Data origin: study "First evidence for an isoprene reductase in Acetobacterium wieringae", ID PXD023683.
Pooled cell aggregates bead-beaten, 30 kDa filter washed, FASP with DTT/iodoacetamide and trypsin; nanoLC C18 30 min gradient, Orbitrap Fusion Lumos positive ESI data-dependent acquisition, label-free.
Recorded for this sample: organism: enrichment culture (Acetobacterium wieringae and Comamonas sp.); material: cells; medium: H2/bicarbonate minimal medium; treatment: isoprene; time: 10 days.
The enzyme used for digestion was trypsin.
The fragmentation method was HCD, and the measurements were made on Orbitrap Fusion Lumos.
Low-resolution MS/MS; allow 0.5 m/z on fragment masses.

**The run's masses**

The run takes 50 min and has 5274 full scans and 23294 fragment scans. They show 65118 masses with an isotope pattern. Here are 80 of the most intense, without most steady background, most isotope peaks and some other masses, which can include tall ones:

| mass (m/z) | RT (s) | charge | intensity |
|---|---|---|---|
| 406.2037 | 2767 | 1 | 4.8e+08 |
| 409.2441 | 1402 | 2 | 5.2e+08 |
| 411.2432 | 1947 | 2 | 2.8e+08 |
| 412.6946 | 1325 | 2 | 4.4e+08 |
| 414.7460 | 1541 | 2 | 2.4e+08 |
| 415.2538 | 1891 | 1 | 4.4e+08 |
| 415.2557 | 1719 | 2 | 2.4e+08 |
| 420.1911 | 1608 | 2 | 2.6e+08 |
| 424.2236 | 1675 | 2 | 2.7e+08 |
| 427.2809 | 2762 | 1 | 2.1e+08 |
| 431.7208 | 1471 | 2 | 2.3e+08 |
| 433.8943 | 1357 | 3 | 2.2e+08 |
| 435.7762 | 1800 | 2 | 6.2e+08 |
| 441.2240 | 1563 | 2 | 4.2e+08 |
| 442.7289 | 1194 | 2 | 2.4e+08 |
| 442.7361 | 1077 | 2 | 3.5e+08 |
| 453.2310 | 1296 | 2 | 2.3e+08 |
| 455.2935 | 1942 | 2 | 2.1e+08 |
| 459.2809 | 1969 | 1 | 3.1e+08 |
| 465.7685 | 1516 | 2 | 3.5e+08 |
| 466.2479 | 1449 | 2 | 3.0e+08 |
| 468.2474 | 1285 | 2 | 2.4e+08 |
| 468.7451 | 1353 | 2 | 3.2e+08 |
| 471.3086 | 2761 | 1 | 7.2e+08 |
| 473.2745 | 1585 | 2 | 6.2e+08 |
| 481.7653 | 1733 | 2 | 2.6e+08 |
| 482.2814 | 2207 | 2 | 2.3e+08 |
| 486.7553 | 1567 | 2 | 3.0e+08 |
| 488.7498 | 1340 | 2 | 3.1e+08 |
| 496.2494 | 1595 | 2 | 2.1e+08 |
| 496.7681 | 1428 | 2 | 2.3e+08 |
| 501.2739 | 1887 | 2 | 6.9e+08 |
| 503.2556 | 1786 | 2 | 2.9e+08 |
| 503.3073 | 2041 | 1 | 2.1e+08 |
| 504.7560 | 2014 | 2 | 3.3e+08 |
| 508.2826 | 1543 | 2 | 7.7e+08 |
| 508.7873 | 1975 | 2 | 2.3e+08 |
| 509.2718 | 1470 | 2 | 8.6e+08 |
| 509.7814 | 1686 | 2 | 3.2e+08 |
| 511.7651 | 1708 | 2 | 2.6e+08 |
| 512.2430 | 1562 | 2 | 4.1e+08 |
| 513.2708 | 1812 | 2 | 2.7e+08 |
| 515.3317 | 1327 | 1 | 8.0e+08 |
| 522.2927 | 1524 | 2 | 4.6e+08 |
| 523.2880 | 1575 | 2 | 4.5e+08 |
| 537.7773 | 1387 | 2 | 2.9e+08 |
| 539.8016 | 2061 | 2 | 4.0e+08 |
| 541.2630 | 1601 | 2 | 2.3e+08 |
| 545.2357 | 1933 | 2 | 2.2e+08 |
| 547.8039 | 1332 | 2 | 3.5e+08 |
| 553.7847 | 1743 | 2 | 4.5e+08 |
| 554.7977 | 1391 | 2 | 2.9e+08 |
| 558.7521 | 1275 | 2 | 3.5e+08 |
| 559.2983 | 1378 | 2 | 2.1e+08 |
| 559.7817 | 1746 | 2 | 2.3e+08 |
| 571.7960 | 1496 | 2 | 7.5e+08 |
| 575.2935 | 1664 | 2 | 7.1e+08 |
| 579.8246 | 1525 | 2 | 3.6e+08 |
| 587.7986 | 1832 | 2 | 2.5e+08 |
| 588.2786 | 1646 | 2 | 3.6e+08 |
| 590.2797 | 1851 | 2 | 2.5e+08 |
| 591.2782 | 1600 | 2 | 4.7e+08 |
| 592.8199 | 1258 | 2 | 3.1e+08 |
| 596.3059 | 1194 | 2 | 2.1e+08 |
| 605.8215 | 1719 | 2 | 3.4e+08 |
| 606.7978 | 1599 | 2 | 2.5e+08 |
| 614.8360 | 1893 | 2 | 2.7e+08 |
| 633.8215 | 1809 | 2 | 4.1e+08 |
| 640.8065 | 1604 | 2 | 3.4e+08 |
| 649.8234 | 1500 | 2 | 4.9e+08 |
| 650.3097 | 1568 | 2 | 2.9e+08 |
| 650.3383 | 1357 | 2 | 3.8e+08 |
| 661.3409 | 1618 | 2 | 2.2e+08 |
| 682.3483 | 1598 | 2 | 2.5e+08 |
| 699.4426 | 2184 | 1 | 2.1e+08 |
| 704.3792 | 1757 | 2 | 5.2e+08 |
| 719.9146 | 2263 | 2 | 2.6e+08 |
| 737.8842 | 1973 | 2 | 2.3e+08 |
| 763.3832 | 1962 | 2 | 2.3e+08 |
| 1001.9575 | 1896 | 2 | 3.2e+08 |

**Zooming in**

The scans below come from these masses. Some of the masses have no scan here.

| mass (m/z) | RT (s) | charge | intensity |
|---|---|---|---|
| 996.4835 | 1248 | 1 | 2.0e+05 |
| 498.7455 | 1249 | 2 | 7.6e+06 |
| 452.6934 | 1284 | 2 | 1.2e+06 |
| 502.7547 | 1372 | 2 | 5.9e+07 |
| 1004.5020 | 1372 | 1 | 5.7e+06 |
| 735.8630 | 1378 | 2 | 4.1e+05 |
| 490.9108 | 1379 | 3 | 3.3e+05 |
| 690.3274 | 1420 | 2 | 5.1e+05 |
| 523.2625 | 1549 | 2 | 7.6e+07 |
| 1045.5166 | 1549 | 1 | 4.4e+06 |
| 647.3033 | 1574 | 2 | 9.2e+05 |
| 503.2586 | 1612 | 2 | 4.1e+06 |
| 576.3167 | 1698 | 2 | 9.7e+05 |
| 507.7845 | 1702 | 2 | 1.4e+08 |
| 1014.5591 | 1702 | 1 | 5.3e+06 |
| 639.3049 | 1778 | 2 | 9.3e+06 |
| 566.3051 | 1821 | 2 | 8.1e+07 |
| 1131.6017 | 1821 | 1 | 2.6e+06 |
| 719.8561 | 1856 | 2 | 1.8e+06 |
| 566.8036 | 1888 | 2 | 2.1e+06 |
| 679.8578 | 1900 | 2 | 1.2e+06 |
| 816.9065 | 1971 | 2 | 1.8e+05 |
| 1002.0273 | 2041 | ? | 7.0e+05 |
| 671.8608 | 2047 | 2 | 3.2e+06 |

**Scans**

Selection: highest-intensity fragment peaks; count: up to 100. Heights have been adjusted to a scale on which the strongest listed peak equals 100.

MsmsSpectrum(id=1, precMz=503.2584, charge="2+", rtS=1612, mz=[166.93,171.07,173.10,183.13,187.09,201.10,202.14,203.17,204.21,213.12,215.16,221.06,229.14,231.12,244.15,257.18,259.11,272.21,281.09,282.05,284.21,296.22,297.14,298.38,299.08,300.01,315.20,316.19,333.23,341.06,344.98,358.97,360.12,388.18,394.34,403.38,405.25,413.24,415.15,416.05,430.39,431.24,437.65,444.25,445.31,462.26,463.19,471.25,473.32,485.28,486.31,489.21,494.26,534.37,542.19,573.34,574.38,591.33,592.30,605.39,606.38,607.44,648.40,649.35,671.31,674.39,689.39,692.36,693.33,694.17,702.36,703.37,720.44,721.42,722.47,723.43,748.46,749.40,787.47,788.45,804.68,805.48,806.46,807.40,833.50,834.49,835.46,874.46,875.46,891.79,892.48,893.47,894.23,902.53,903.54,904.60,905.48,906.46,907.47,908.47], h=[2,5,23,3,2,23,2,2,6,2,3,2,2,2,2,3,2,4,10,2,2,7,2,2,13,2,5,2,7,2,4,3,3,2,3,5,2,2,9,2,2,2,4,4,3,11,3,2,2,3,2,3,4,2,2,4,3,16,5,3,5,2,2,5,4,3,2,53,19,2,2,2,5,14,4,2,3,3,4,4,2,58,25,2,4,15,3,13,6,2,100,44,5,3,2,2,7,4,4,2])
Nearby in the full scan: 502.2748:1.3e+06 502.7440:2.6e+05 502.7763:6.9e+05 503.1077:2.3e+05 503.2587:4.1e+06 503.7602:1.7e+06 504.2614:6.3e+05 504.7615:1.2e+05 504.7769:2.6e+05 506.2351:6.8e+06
Likeliest peptide: ISLTEEEGK
Confidence in the match: 99%
Matched peaks:
204.21	y2
333.23	y3
462.26	y4
591.33	y5
692.36	y6
805.48	y7
892.48	y8
201.10	b2
415.15	b4
315.20	y3-H2O
444.25	y4-H2O
573.34	y5-H2O
674.39	y6-H2O
787.47	y7-H2O
874.46	y8-H2O
183.13	b2-H2O
173.10	a2
416.05	b4+i
463.19	y4+i
592.30	y5+i
693.33	y6+i
806.46	y7+i
893.47	y8+i

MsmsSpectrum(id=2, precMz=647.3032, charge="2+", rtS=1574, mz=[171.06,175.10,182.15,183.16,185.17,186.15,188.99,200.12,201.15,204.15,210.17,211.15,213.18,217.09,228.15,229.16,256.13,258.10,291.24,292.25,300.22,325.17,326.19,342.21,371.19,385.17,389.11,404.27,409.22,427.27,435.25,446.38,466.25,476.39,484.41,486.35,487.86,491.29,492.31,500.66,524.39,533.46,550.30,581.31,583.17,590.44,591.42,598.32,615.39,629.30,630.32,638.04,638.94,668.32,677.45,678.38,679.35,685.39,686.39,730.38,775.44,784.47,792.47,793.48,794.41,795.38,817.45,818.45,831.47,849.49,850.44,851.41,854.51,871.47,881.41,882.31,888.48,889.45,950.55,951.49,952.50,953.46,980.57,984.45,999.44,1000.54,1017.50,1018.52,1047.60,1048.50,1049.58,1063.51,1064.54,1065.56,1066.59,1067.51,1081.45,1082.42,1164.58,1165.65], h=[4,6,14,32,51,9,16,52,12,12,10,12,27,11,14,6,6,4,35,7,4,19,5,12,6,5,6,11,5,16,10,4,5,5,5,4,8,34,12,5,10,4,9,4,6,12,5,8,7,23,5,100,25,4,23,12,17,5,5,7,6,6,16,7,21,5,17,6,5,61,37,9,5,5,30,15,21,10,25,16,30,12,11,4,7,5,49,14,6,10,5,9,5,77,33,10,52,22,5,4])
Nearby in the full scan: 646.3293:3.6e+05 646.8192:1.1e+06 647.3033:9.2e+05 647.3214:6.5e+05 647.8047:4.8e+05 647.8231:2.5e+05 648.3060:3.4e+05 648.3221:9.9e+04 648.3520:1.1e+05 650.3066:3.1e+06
Likeliest peptide: LVEASDEDIM[Oxidation]R
Confidence in the match: 99%
Matched peaks:
175.10	y1
435.25	y3
550.30	y4
679.35	y5
794.41	y6
881.41	y7
952.50	y8
1081.45	y9
213.18	b2
342.21	b3
615.39	b6
1063.51	y9-H2O
185.17	a2
638.04	prec-H2O^2
795.38	y6+i
882.31	y7+i
953.46	y8+i
1082.42	y9+i

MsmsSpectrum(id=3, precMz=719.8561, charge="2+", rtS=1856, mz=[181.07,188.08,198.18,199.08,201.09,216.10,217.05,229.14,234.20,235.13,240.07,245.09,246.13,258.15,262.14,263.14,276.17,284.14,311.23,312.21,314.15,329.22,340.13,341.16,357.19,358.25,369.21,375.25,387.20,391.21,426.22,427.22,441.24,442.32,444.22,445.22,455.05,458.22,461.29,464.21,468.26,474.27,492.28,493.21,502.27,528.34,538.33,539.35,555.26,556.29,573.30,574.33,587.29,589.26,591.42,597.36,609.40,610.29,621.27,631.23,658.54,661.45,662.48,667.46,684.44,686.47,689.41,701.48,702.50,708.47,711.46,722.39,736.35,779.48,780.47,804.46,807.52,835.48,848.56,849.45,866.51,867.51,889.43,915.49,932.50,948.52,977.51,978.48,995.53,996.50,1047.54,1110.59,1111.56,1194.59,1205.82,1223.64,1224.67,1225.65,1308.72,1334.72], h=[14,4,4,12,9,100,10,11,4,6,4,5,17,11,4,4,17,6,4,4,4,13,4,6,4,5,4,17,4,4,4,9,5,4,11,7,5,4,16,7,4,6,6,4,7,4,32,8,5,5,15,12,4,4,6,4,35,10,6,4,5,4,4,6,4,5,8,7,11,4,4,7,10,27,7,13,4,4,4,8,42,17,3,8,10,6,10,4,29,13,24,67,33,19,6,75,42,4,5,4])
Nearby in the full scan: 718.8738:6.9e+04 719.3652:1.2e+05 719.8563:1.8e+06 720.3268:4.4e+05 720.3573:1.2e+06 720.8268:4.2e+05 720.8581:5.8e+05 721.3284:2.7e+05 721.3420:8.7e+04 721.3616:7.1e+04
Likeliest peptide: SQLDESGIAYVEK
Confidence in the match: 99%
Matched peaks:
276.17	y2
375.25	y3
538.33	y4
609.40	y5
722.39	y6
779.48	y7
866.51	y8
995.53	y9
1110.59	y10
1223.64	y11
216.10	b2
329.22	b3
444.22	b4
573.30	b5
258.15	y2-H2O
357.19	y3-H2O
358.25	y3-NH3
591.42	y5-H2O
848.56	y8-H2O
849.45	y8-NH3
977.51	y9-H2O
1334.72	y12-NH3
198.18	b2-H2O
199.08	b2-NH3
311.23	b3-H2O
312.21	b3-NH3
426.22	b4-H2O
427.22	b4-NH3
555.26	b5-H2O
556.29	b5-NH3
1047.54	b10-NH3
188.08	a2
539.35	y4+i
610.29	y5+i
780.47	y7+i
867.51	y8+i
996.50	y9+i
1111.56	y10+i
1224.67	y11+i

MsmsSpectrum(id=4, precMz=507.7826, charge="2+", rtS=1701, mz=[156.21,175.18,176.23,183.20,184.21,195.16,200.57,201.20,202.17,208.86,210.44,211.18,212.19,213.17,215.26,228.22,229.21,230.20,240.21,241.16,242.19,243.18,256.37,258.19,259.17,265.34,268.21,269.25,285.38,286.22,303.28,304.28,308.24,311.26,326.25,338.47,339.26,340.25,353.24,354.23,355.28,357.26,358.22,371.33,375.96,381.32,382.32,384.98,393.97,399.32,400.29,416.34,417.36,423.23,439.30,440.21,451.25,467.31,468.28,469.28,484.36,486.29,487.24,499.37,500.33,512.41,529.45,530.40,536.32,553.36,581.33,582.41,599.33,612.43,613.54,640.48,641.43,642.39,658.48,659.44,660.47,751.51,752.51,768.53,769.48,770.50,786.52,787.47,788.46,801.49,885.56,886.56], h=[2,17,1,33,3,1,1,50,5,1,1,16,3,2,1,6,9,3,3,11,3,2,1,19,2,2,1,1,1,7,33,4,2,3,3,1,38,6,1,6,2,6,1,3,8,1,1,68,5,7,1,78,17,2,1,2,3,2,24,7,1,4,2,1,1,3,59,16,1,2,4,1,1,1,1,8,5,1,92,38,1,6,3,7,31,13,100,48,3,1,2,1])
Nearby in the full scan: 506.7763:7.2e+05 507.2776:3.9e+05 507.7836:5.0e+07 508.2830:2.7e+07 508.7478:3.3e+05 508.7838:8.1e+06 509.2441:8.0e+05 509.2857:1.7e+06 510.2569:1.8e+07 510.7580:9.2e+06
Likeliest peptide: EVQEILQR
Confidence in the match: 99%
Matched peaks:
175.18	y1
303.28	y2
416.34	y3
529.45	y4
265.34	y4^2
658.48	y5
786.52	y6
229.21	b2
357.26	b3
486.29	b4
286.22	y2-NH3
399.32	y3-NH3
512.41	y4-NH3
640.48	y5-H2O
768.53	y6-H2O
769.48	y6-NH3
211.18	b2-H2O
339.26	b3-H2O
468.28	b4-H2O
581.33	b5-H2O
201.20	a2
358.22	b3+i
400.29	y3-NH3+i
417.36	y3+i
487.24	b4+i
530.40	y4+i
659.44	y5+i
770.50	y6-NH3+i
787.47	y6+i

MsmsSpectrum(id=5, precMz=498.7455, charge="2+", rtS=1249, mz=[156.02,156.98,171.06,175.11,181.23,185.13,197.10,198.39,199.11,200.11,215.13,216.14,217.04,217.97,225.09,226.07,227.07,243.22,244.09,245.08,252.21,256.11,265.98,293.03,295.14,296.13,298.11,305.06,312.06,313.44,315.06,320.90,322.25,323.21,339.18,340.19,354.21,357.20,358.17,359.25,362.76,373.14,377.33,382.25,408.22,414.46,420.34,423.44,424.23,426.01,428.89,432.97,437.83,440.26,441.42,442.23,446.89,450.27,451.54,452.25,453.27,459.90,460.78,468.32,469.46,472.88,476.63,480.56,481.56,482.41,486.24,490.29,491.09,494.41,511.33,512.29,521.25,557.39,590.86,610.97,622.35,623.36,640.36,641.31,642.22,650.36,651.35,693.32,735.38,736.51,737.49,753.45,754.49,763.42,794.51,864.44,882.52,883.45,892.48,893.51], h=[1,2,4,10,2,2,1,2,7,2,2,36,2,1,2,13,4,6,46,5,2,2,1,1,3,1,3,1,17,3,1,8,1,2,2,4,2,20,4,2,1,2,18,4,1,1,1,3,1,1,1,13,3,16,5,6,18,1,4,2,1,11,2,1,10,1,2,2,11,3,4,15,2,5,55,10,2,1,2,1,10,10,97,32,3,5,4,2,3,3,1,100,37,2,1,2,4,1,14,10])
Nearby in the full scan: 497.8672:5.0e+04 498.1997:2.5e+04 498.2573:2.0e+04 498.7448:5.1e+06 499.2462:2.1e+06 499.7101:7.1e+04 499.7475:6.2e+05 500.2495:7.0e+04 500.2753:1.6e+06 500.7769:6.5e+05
Likeliest peptide: NELEAQHR
Confidence in the match: 99%
Matched peaks:
175.11	y1
312.06	y2
440.26	y3
511.33	y4
640.36	y5
320.90	y5^2
753.45	y6
377.33	y6^2
882.52	y7
244.09	b2
357.20	b3
486.24	b4
295.14	y2-NH3
622.35	y5-H2O
623.36	y5-NH3
735.38	y6-H2O
432.97	y7-H2O^2
226.07	b2-H2O
340.19	b3-NH3
216.14	a2
358.17	b3+i
441.42	y3+i
512.29	y4+i
641.31	y5+i
754.49	y6+i
883.45	y7+i

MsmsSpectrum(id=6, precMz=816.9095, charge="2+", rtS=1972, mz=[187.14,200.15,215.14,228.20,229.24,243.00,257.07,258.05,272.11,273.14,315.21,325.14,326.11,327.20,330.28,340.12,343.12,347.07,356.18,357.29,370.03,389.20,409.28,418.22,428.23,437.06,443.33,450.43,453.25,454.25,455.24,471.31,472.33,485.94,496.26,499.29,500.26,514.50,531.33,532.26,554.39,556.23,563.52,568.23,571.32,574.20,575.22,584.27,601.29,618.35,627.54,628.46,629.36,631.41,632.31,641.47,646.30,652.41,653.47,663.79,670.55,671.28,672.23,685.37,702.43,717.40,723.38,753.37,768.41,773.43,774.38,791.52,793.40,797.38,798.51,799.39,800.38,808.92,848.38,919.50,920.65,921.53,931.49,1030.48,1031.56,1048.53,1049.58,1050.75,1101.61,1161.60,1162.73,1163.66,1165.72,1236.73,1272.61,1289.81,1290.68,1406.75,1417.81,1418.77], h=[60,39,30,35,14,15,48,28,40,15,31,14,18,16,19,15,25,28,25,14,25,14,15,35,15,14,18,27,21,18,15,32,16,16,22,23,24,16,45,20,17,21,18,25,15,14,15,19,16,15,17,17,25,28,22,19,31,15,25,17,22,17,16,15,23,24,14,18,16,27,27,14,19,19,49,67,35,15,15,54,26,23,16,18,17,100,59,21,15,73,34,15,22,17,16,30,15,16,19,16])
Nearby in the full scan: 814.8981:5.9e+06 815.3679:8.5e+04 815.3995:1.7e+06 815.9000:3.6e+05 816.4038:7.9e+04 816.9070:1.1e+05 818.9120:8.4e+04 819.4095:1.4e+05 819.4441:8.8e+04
Likeliest peptide: unassigned

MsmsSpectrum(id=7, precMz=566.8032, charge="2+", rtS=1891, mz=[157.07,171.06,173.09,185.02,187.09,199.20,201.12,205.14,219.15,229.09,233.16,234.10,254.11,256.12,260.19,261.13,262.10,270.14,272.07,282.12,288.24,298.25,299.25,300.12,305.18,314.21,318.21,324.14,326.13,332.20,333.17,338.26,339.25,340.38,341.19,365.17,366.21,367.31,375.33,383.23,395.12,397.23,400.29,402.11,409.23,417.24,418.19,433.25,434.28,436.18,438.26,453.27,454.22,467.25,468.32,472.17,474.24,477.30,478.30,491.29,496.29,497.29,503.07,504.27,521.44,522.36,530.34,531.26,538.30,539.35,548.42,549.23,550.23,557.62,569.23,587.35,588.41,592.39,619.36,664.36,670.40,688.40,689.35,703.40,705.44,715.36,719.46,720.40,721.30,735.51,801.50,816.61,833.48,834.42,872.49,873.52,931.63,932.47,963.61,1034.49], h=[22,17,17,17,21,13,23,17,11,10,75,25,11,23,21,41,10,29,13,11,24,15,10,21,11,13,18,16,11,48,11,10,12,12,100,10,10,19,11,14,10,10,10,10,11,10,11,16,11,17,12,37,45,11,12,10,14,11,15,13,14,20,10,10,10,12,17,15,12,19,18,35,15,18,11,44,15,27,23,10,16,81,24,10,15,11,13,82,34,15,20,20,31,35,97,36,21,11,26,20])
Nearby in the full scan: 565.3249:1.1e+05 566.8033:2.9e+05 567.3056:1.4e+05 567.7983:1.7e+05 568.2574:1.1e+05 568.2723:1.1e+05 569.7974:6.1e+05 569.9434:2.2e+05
Likeliest peptide: FIAITGPN[Deamidated]GGGK
Confidence in the match: 75%
Matched peaks:
318.21	y4
433.25	y5
530.34	y6
587.35	y7
688.40	y8
801.50	y9
872.49	y10
332.20	b3
670.40	y8-H2O
314.21	b3-H2O
233.16	a2
261.13	y3 or b2
588.41	y7+i
689.35	y8+i
873.52	y10+i

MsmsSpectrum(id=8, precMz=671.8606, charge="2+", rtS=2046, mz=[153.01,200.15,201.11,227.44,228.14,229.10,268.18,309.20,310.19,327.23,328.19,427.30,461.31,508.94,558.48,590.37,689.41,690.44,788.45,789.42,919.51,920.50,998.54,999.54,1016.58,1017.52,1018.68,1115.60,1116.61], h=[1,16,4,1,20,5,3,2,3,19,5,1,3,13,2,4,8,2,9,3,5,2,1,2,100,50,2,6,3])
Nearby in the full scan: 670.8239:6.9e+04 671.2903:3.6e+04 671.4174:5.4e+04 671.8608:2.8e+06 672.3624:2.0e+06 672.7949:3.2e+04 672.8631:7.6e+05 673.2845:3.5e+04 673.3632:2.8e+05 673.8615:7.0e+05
Likeliest peptide: NLVPMVVEQTGR
Confidence in the match: 99%
Matched peaks:
461.31	y4
590.37	y5
689.41	y6
788.45	y7
919.51	y8
1016.58	y9
508.94	y9^2
1115.60	y10
558.48	y10^2
228.14	b2
327.23	b3
998.54	y9-H2O
999.54	y9-NH3
309.20	b3-H2O
310.19	b3-NH3
200.15	a2
690.44	y6+i
789.42	y7+i
920.50	y8+i
1017.52	y9+i
1116.61	y10+i

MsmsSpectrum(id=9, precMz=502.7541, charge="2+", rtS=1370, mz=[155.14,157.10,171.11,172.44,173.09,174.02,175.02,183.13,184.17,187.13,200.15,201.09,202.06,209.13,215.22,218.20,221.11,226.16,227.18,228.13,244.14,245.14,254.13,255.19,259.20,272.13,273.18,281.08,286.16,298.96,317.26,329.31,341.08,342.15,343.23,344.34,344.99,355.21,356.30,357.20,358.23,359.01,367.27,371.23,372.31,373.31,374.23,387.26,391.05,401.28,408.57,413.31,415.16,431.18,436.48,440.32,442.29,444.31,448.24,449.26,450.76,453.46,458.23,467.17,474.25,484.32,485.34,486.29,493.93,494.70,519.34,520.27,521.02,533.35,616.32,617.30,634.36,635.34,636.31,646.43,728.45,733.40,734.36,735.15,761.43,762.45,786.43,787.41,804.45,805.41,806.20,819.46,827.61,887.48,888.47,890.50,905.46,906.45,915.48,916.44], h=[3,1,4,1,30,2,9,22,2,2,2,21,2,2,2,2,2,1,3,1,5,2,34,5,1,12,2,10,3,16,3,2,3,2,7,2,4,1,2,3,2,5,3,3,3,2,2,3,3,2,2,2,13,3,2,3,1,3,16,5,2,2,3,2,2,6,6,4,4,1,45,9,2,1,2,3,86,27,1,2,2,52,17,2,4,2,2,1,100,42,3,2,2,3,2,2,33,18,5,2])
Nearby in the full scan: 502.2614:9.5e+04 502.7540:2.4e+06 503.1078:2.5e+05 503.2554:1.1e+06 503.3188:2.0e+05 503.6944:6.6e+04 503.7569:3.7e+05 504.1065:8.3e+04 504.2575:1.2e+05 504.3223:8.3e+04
Likeliest peptide: VTAVDAGTDR
Confidence in the match: 99%
Matched peaks:
175.02	y1
448.24	y4
519.34	y5
634.36	y6
733.40	y7
804.45	y8
905.46	y9
201.09	b2
272.13	b3
371.23	b4
431.18	y4-NH3
616.32	y6-H2O
617.30	y6-NH3
786.43	y8-H2O
887.48	y9-H2O
183.13	b2-H2O
254.13	b3-H2O
173.09	a2
244.14	a3
343.23	a4
449.26	y4+i
520.27	y5+i
635.34	y6+i
734.36	y7+i
805.41	y8+i
906.45	y9+i

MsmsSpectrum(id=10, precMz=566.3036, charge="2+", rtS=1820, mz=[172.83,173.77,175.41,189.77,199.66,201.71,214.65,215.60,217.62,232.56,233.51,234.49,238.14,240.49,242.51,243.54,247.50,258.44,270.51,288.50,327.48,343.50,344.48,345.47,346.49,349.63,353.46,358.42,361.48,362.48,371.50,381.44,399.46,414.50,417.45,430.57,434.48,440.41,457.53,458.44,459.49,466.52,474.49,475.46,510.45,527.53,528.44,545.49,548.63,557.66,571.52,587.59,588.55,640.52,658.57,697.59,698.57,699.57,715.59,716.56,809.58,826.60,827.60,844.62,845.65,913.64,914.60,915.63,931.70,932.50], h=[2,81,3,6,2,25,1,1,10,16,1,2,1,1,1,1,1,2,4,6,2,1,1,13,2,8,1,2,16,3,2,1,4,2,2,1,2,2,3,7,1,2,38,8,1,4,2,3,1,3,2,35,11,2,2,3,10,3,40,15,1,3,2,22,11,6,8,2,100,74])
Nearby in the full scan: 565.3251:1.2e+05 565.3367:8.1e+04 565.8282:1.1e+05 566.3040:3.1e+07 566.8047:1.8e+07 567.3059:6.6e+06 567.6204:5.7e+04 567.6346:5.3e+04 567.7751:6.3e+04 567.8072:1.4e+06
Likeliest peptide: SISEQIIEGR
Confidence in the match: 99%
Matched peaks:
175.41	y1
361.48	y3
474.49	y4
587.59	y5
715.59	y6
844.62	y7
931.70	y8
288.50	b3
417.45	b4
545.49	b5
697.59	y6-H2O
698.57	y6-NH3
826.60	y7-H2O
913.64	y8-H2O
914.60	y8-NH3
399.46	b4-H2O
527.53	b5-H2O
640.52	b6-H2O
557.66	prec-H2O^2
362.48	y3+i
475.46	y4+i
588.55	y5+i
699.57	y6-NH3+i
716.56	y6+i
845.65	y7+i
915.63	y8-NH3+i

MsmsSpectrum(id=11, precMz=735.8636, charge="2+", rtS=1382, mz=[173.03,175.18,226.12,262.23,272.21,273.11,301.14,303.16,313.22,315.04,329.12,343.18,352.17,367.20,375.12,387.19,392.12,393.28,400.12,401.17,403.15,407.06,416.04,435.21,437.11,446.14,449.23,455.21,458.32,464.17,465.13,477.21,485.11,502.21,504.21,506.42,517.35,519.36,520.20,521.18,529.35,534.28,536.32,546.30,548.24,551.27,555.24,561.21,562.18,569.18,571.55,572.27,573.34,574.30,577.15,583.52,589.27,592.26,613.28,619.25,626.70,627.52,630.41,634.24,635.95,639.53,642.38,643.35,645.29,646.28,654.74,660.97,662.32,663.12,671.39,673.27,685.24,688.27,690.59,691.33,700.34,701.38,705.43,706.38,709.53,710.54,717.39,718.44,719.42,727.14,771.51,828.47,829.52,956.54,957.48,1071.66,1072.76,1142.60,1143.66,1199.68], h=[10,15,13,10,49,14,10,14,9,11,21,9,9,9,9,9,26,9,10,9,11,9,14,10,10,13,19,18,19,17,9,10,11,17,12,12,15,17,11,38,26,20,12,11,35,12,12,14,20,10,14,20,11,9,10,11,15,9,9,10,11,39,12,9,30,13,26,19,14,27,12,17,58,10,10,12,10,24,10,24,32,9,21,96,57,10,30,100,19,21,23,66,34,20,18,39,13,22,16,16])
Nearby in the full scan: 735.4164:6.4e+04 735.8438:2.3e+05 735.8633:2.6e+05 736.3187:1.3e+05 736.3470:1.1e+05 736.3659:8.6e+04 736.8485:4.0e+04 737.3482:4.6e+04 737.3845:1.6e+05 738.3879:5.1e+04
Likeliest peptide: AEQADKGEIAGEPR
Confidence in the match: 99%
Matched peaks:
175.18	y1
272.21	y2
458.32	y4
529.35	y5
642.38	y6
771.51	y7
828.47	y8
956.54	y9
1071.66	y10
1142.60	y11
329.12	b3
400.12	b4
643.35	b6
700.34	b7
1199.68	b12
173.03	a2
301.14	a3
727.14	prec-H2O^2
701.38	b7+i
829.52	y8+i
1072.76	y10+i
1143.66	y11+i

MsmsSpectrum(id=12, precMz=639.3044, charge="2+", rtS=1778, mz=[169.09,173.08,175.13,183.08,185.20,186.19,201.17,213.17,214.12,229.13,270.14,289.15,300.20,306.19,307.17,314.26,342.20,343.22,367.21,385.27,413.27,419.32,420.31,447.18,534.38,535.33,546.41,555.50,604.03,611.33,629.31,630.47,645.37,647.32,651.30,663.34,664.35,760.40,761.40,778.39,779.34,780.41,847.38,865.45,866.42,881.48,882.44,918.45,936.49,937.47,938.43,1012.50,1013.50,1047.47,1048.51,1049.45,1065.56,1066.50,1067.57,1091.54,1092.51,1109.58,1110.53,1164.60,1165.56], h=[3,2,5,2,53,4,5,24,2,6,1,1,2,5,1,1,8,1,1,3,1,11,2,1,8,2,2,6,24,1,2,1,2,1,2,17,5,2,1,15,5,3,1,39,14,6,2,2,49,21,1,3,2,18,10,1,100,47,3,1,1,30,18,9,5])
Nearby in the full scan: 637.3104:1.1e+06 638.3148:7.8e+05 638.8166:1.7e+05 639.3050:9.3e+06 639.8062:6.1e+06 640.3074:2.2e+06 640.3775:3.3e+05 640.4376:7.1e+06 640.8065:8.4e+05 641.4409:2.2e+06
Compared with scan 2, this peptide measures about 16.00 Da lighter. The peaks in common include scan 2's b2, b3 and y1. Moved by the same mass: scan 2's y3 to 419.32, y4 to 534.38, y5 to 663.34, y6 to 778.39, y7 to 865.45.
Likeliest peptide: LVEASDEDIMR
Confidence in the match: 99%
Matched peaks:
175.13	y1
306.19	y2
419.32	y3
534.38	y4
663.34	y5
778.39	y6
865.45	y7
936.49	y8
1065.56	y9
1164.60	y10
213.17	b2
342.20	b3
645.37	y5-H2O
1047.47	y9-H2O
185.20	a2
385.27	a4
420.31	y3+i
535.33	y4+i
664.35	y5+i
779.34	y6+i
866.42	y7+i
937.47	y8+i
1066.50	y9+i
1165.56	y10+i

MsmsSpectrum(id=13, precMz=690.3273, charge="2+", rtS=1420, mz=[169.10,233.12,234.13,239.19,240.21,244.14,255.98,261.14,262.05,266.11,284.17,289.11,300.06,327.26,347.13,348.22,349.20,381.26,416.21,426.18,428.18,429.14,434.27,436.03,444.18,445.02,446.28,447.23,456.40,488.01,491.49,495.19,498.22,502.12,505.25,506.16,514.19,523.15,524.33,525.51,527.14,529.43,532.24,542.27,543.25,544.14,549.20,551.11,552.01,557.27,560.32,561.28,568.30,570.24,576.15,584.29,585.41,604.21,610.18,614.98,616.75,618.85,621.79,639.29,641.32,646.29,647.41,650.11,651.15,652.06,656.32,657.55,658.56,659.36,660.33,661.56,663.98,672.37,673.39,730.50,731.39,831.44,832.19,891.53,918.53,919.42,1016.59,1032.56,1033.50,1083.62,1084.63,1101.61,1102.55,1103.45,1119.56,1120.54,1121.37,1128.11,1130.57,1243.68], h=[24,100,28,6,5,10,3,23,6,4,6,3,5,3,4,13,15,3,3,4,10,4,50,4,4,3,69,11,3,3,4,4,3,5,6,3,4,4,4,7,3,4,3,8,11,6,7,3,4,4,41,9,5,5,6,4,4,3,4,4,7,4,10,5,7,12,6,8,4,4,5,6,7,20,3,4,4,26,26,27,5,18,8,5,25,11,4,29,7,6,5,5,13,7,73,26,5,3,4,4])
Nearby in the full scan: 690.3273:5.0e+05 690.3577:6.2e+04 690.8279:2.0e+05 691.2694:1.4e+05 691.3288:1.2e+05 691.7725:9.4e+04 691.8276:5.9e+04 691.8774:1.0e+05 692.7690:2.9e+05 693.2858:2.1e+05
Likeliest peptide: M[Oxidation]ISNSTAVNPDSK
Confidence in the match: 99%
Matched peaks:
349.20	y3
446.28	y4
560.32	y5
659.36	y6
730.50	y7
831.44	y8
918.53	y9
1032.56	y10
1119.56	y11
261.14	b2
348.22	b3
549.20	b5
428.18	y4-H2O
542.27	y5-H2O
543.25	y5-NH3
641.32	y6-H2O
1101.61	y11-H2O
1102.55	y11-NH3
244.14	b2-NH3
444.18	b4-H2O
532.24	b5-NH3
233.12	a2
434.27	a4
447.23	y4+i
561.28	y5+i
660.33	y6+i
731.39	y7+i
919.42	y9+i
1033.50	y10+i
1103.45	y11-NH3+i
1120.54	y11+i

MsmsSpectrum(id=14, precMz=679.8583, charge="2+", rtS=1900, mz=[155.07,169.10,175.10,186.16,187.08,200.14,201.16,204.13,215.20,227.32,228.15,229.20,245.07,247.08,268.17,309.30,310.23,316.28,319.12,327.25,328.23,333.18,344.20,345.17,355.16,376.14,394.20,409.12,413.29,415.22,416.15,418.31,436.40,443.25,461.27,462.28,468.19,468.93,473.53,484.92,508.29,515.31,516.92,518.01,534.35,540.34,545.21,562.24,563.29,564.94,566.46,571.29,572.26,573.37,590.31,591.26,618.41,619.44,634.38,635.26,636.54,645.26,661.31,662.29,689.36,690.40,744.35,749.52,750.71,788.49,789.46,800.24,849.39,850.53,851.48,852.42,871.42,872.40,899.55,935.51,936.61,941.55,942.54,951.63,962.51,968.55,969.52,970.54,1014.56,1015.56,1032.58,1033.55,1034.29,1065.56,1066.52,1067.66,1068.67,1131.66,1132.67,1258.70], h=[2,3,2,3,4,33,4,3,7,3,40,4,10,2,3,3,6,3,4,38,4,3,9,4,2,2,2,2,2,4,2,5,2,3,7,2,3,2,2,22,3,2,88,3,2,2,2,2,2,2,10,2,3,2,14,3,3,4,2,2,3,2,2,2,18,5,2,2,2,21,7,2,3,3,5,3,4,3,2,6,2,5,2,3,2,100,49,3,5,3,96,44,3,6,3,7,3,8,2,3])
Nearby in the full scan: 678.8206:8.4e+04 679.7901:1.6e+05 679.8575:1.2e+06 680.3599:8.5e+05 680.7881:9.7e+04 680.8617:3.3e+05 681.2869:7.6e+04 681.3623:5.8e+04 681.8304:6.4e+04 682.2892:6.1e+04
Relative to scan 8, the neutral mass is about 16.00 Da heavier. The peaks in common include scan 8's b2, b3, y4, y5, y6 and y7. Moved by the same mass, divided by the ion's charge: that scan's y8 to 935.51, y9 to 1032.58, y9^2 to 516.92, y10 to 1131.66, y10^2 to 566.46.
Likeliest peptide: NLVPM[Oxidation]VVEQTGR
Confidence in the match: 99%
Matched peaks:
175.10	y1
333.18	y3
461.27	y4
590.31	y5
689.36	y6
788.49	y7
935.51	y8
1032.58	y9
516.92	y9^2
1131.66	y10
566.46	y10^2
228.15	b2
327.25	b3
571.29	b5
215.20	y2-NH3
316.28	y3-NH3
443.25	y4-H2O
1014.56	y9-H2O
309.30	b3-H2O
310.23	b3-NH3
200.14	a2
462.28	y4+i
591.26	y5+i
690.40	y6+i
789.46	y7+i
936.61	y8+i
1033.55	y9+i
1132.67	y10+i

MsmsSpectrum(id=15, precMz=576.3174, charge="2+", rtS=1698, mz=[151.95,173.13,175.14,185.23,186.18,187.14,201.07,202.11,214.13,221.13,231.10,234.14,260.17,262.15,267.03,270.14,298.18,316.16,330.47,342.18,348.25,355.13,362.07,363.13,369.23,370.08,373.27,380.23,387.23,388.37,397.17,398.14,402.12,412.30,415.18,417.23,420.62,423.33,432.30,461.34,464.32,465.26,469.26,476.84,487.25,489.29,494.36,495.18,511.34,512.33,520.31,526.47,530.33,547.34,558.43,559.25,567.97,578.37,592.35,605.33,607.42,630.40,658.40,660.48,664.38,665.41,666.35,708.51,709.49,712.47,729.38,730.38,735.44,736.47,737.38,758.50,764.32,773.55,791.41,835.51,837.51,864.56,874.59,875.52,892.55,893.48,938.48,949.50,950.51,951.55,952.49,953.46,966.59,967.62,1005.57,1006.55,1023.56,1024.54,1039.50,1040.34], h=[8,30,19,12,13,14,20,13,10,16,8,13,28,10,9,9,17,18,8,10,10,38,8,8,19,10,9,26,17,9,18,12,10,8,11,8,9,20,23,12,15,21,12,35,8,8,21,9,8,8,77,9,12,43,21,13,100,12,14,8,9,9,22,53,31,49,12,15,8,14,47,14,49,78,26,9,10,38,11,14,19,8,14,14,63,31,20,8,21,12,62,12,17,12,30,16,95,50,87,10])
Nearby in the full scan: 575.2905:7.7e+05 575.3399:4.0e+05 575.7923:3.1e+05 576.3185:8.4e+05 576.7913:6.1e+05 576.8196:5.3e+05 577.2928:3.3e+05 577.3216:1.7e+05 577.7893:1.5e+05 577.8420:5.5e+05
Likeliest peptide: KGEETIAYLK
Confidence in the match: 98%
Matched peaks:
260.17	y2
423.33	y3
494.36	y4
607.42	y5
708.51	y6
837.51	y7
966.59	y8
1023.56	y9
186.18	b2
658.40	b6
729.38	b7
892.55	b8
1005.57	b9
949.50	y8-NH3
298.18	b3-NH3
495.18	y4+i
709.49	y6+i
730.38	b7+i
893.48	b8+i
967.62	y8+i
1024.54	y9+i

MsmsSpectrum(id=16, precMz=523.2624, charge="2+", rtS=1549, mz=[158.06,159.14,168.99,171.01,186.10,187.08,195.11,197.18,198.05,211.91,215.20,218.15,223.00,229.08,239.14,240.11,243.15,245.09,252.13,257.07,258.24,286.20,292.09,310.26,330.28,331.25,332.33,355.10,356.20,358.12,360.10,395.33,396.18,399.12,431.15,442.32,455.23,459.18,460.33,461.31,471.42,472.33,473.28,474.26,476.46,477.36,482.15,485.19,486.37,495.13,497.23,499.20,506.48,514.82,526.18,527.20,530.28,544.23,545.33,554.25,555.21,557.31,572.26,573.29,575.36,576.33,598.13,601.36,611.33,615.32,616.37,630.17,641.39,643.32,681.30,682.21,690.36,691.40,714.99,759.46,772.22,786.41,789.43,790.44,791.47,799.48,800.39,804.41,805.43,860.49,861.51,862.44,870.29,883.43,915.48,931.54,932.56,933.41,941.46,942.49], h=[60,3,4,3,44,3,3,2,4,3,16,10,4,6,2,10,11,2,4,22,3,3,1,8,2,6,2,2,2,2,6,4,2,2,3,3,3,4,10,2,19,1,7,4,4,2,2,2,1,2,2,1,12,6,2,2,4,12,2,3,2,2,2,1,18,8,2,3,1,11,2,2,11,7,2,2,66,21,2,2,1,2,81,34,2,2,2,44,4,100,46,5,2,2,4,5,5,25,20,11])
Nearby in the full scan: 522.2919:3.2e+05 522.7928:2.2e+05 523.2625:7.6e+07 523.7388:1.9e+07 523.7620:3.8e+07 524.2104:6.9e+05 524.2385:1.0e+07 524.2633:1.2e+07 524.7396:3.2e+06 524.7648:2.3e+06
Likeliest peptide: NAAVDDELAK
Confidence in the match: 99%
Matched peaks:
218.15	y2
331.25	y3
460.33	y4
575.36	y5
690.36	y6
789.43	y7
860.49	y8
931.54	y9
186.10	b2
257.07	b3
442.32	y4-H2O
239.14	b3-H2O
240.11	b3-NH3
158.06	a2
229.08	a3
461.31	y4+i
576.33	y5+i
691.40	y6+i
790.44	y7+i
861.51	y8+i

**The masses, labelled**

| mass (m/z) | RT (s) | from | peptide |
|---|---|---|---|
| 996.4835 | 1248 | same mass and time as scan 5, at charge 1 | NELEAQHR |
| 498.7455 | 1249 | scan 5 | NELEAQHR |
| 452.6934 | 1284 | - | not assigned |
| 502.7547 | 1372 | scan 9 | VTAVDAGTDR |
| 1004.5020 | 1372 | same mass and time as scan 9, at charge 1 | VTAVDAGTDR |
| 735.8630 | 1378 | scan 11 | AEQADKGEIAGEPR |
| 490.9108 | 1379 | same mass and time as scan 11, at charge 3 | AEQADKGEIAGEPR |
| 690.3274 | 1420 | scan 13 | M[Oxidation]ISNSTAVNPDSK |
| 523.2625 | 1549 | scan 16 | NAAVDDELAK |
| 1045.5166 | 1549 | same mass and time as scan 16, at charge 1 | NAAVDDELAK |
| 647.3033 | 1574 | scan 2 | LVEASDEDIM[Oxidation]R |
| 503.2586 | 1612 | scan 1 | ISLTEEEGK |
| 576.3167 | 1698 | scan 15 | KGEETIAYLK |
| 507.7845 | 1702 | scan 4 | EVQEILQR |
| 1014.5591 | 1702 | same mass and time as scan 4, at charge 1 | EVQEILQR |
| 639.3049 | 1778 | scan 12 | LVEASDEDIMR |
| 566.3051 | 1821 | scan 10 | SISEQIIEGR |
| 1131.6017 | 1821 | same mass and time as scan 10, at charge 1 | SISEQIIEGR |
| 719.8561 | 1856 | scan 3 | SQLDESGIAYVEK |
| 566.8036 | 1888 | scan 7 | FIAITGPN[Deamidated]GGGK (uncertain) |
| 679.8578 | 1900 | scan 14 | NLVPM[Oxidation]VVEQTGR |
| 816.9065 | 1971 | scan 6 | not assigned |
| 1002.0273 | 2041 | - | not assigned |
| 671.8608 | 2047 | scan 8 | NLVPMVVEQTGR |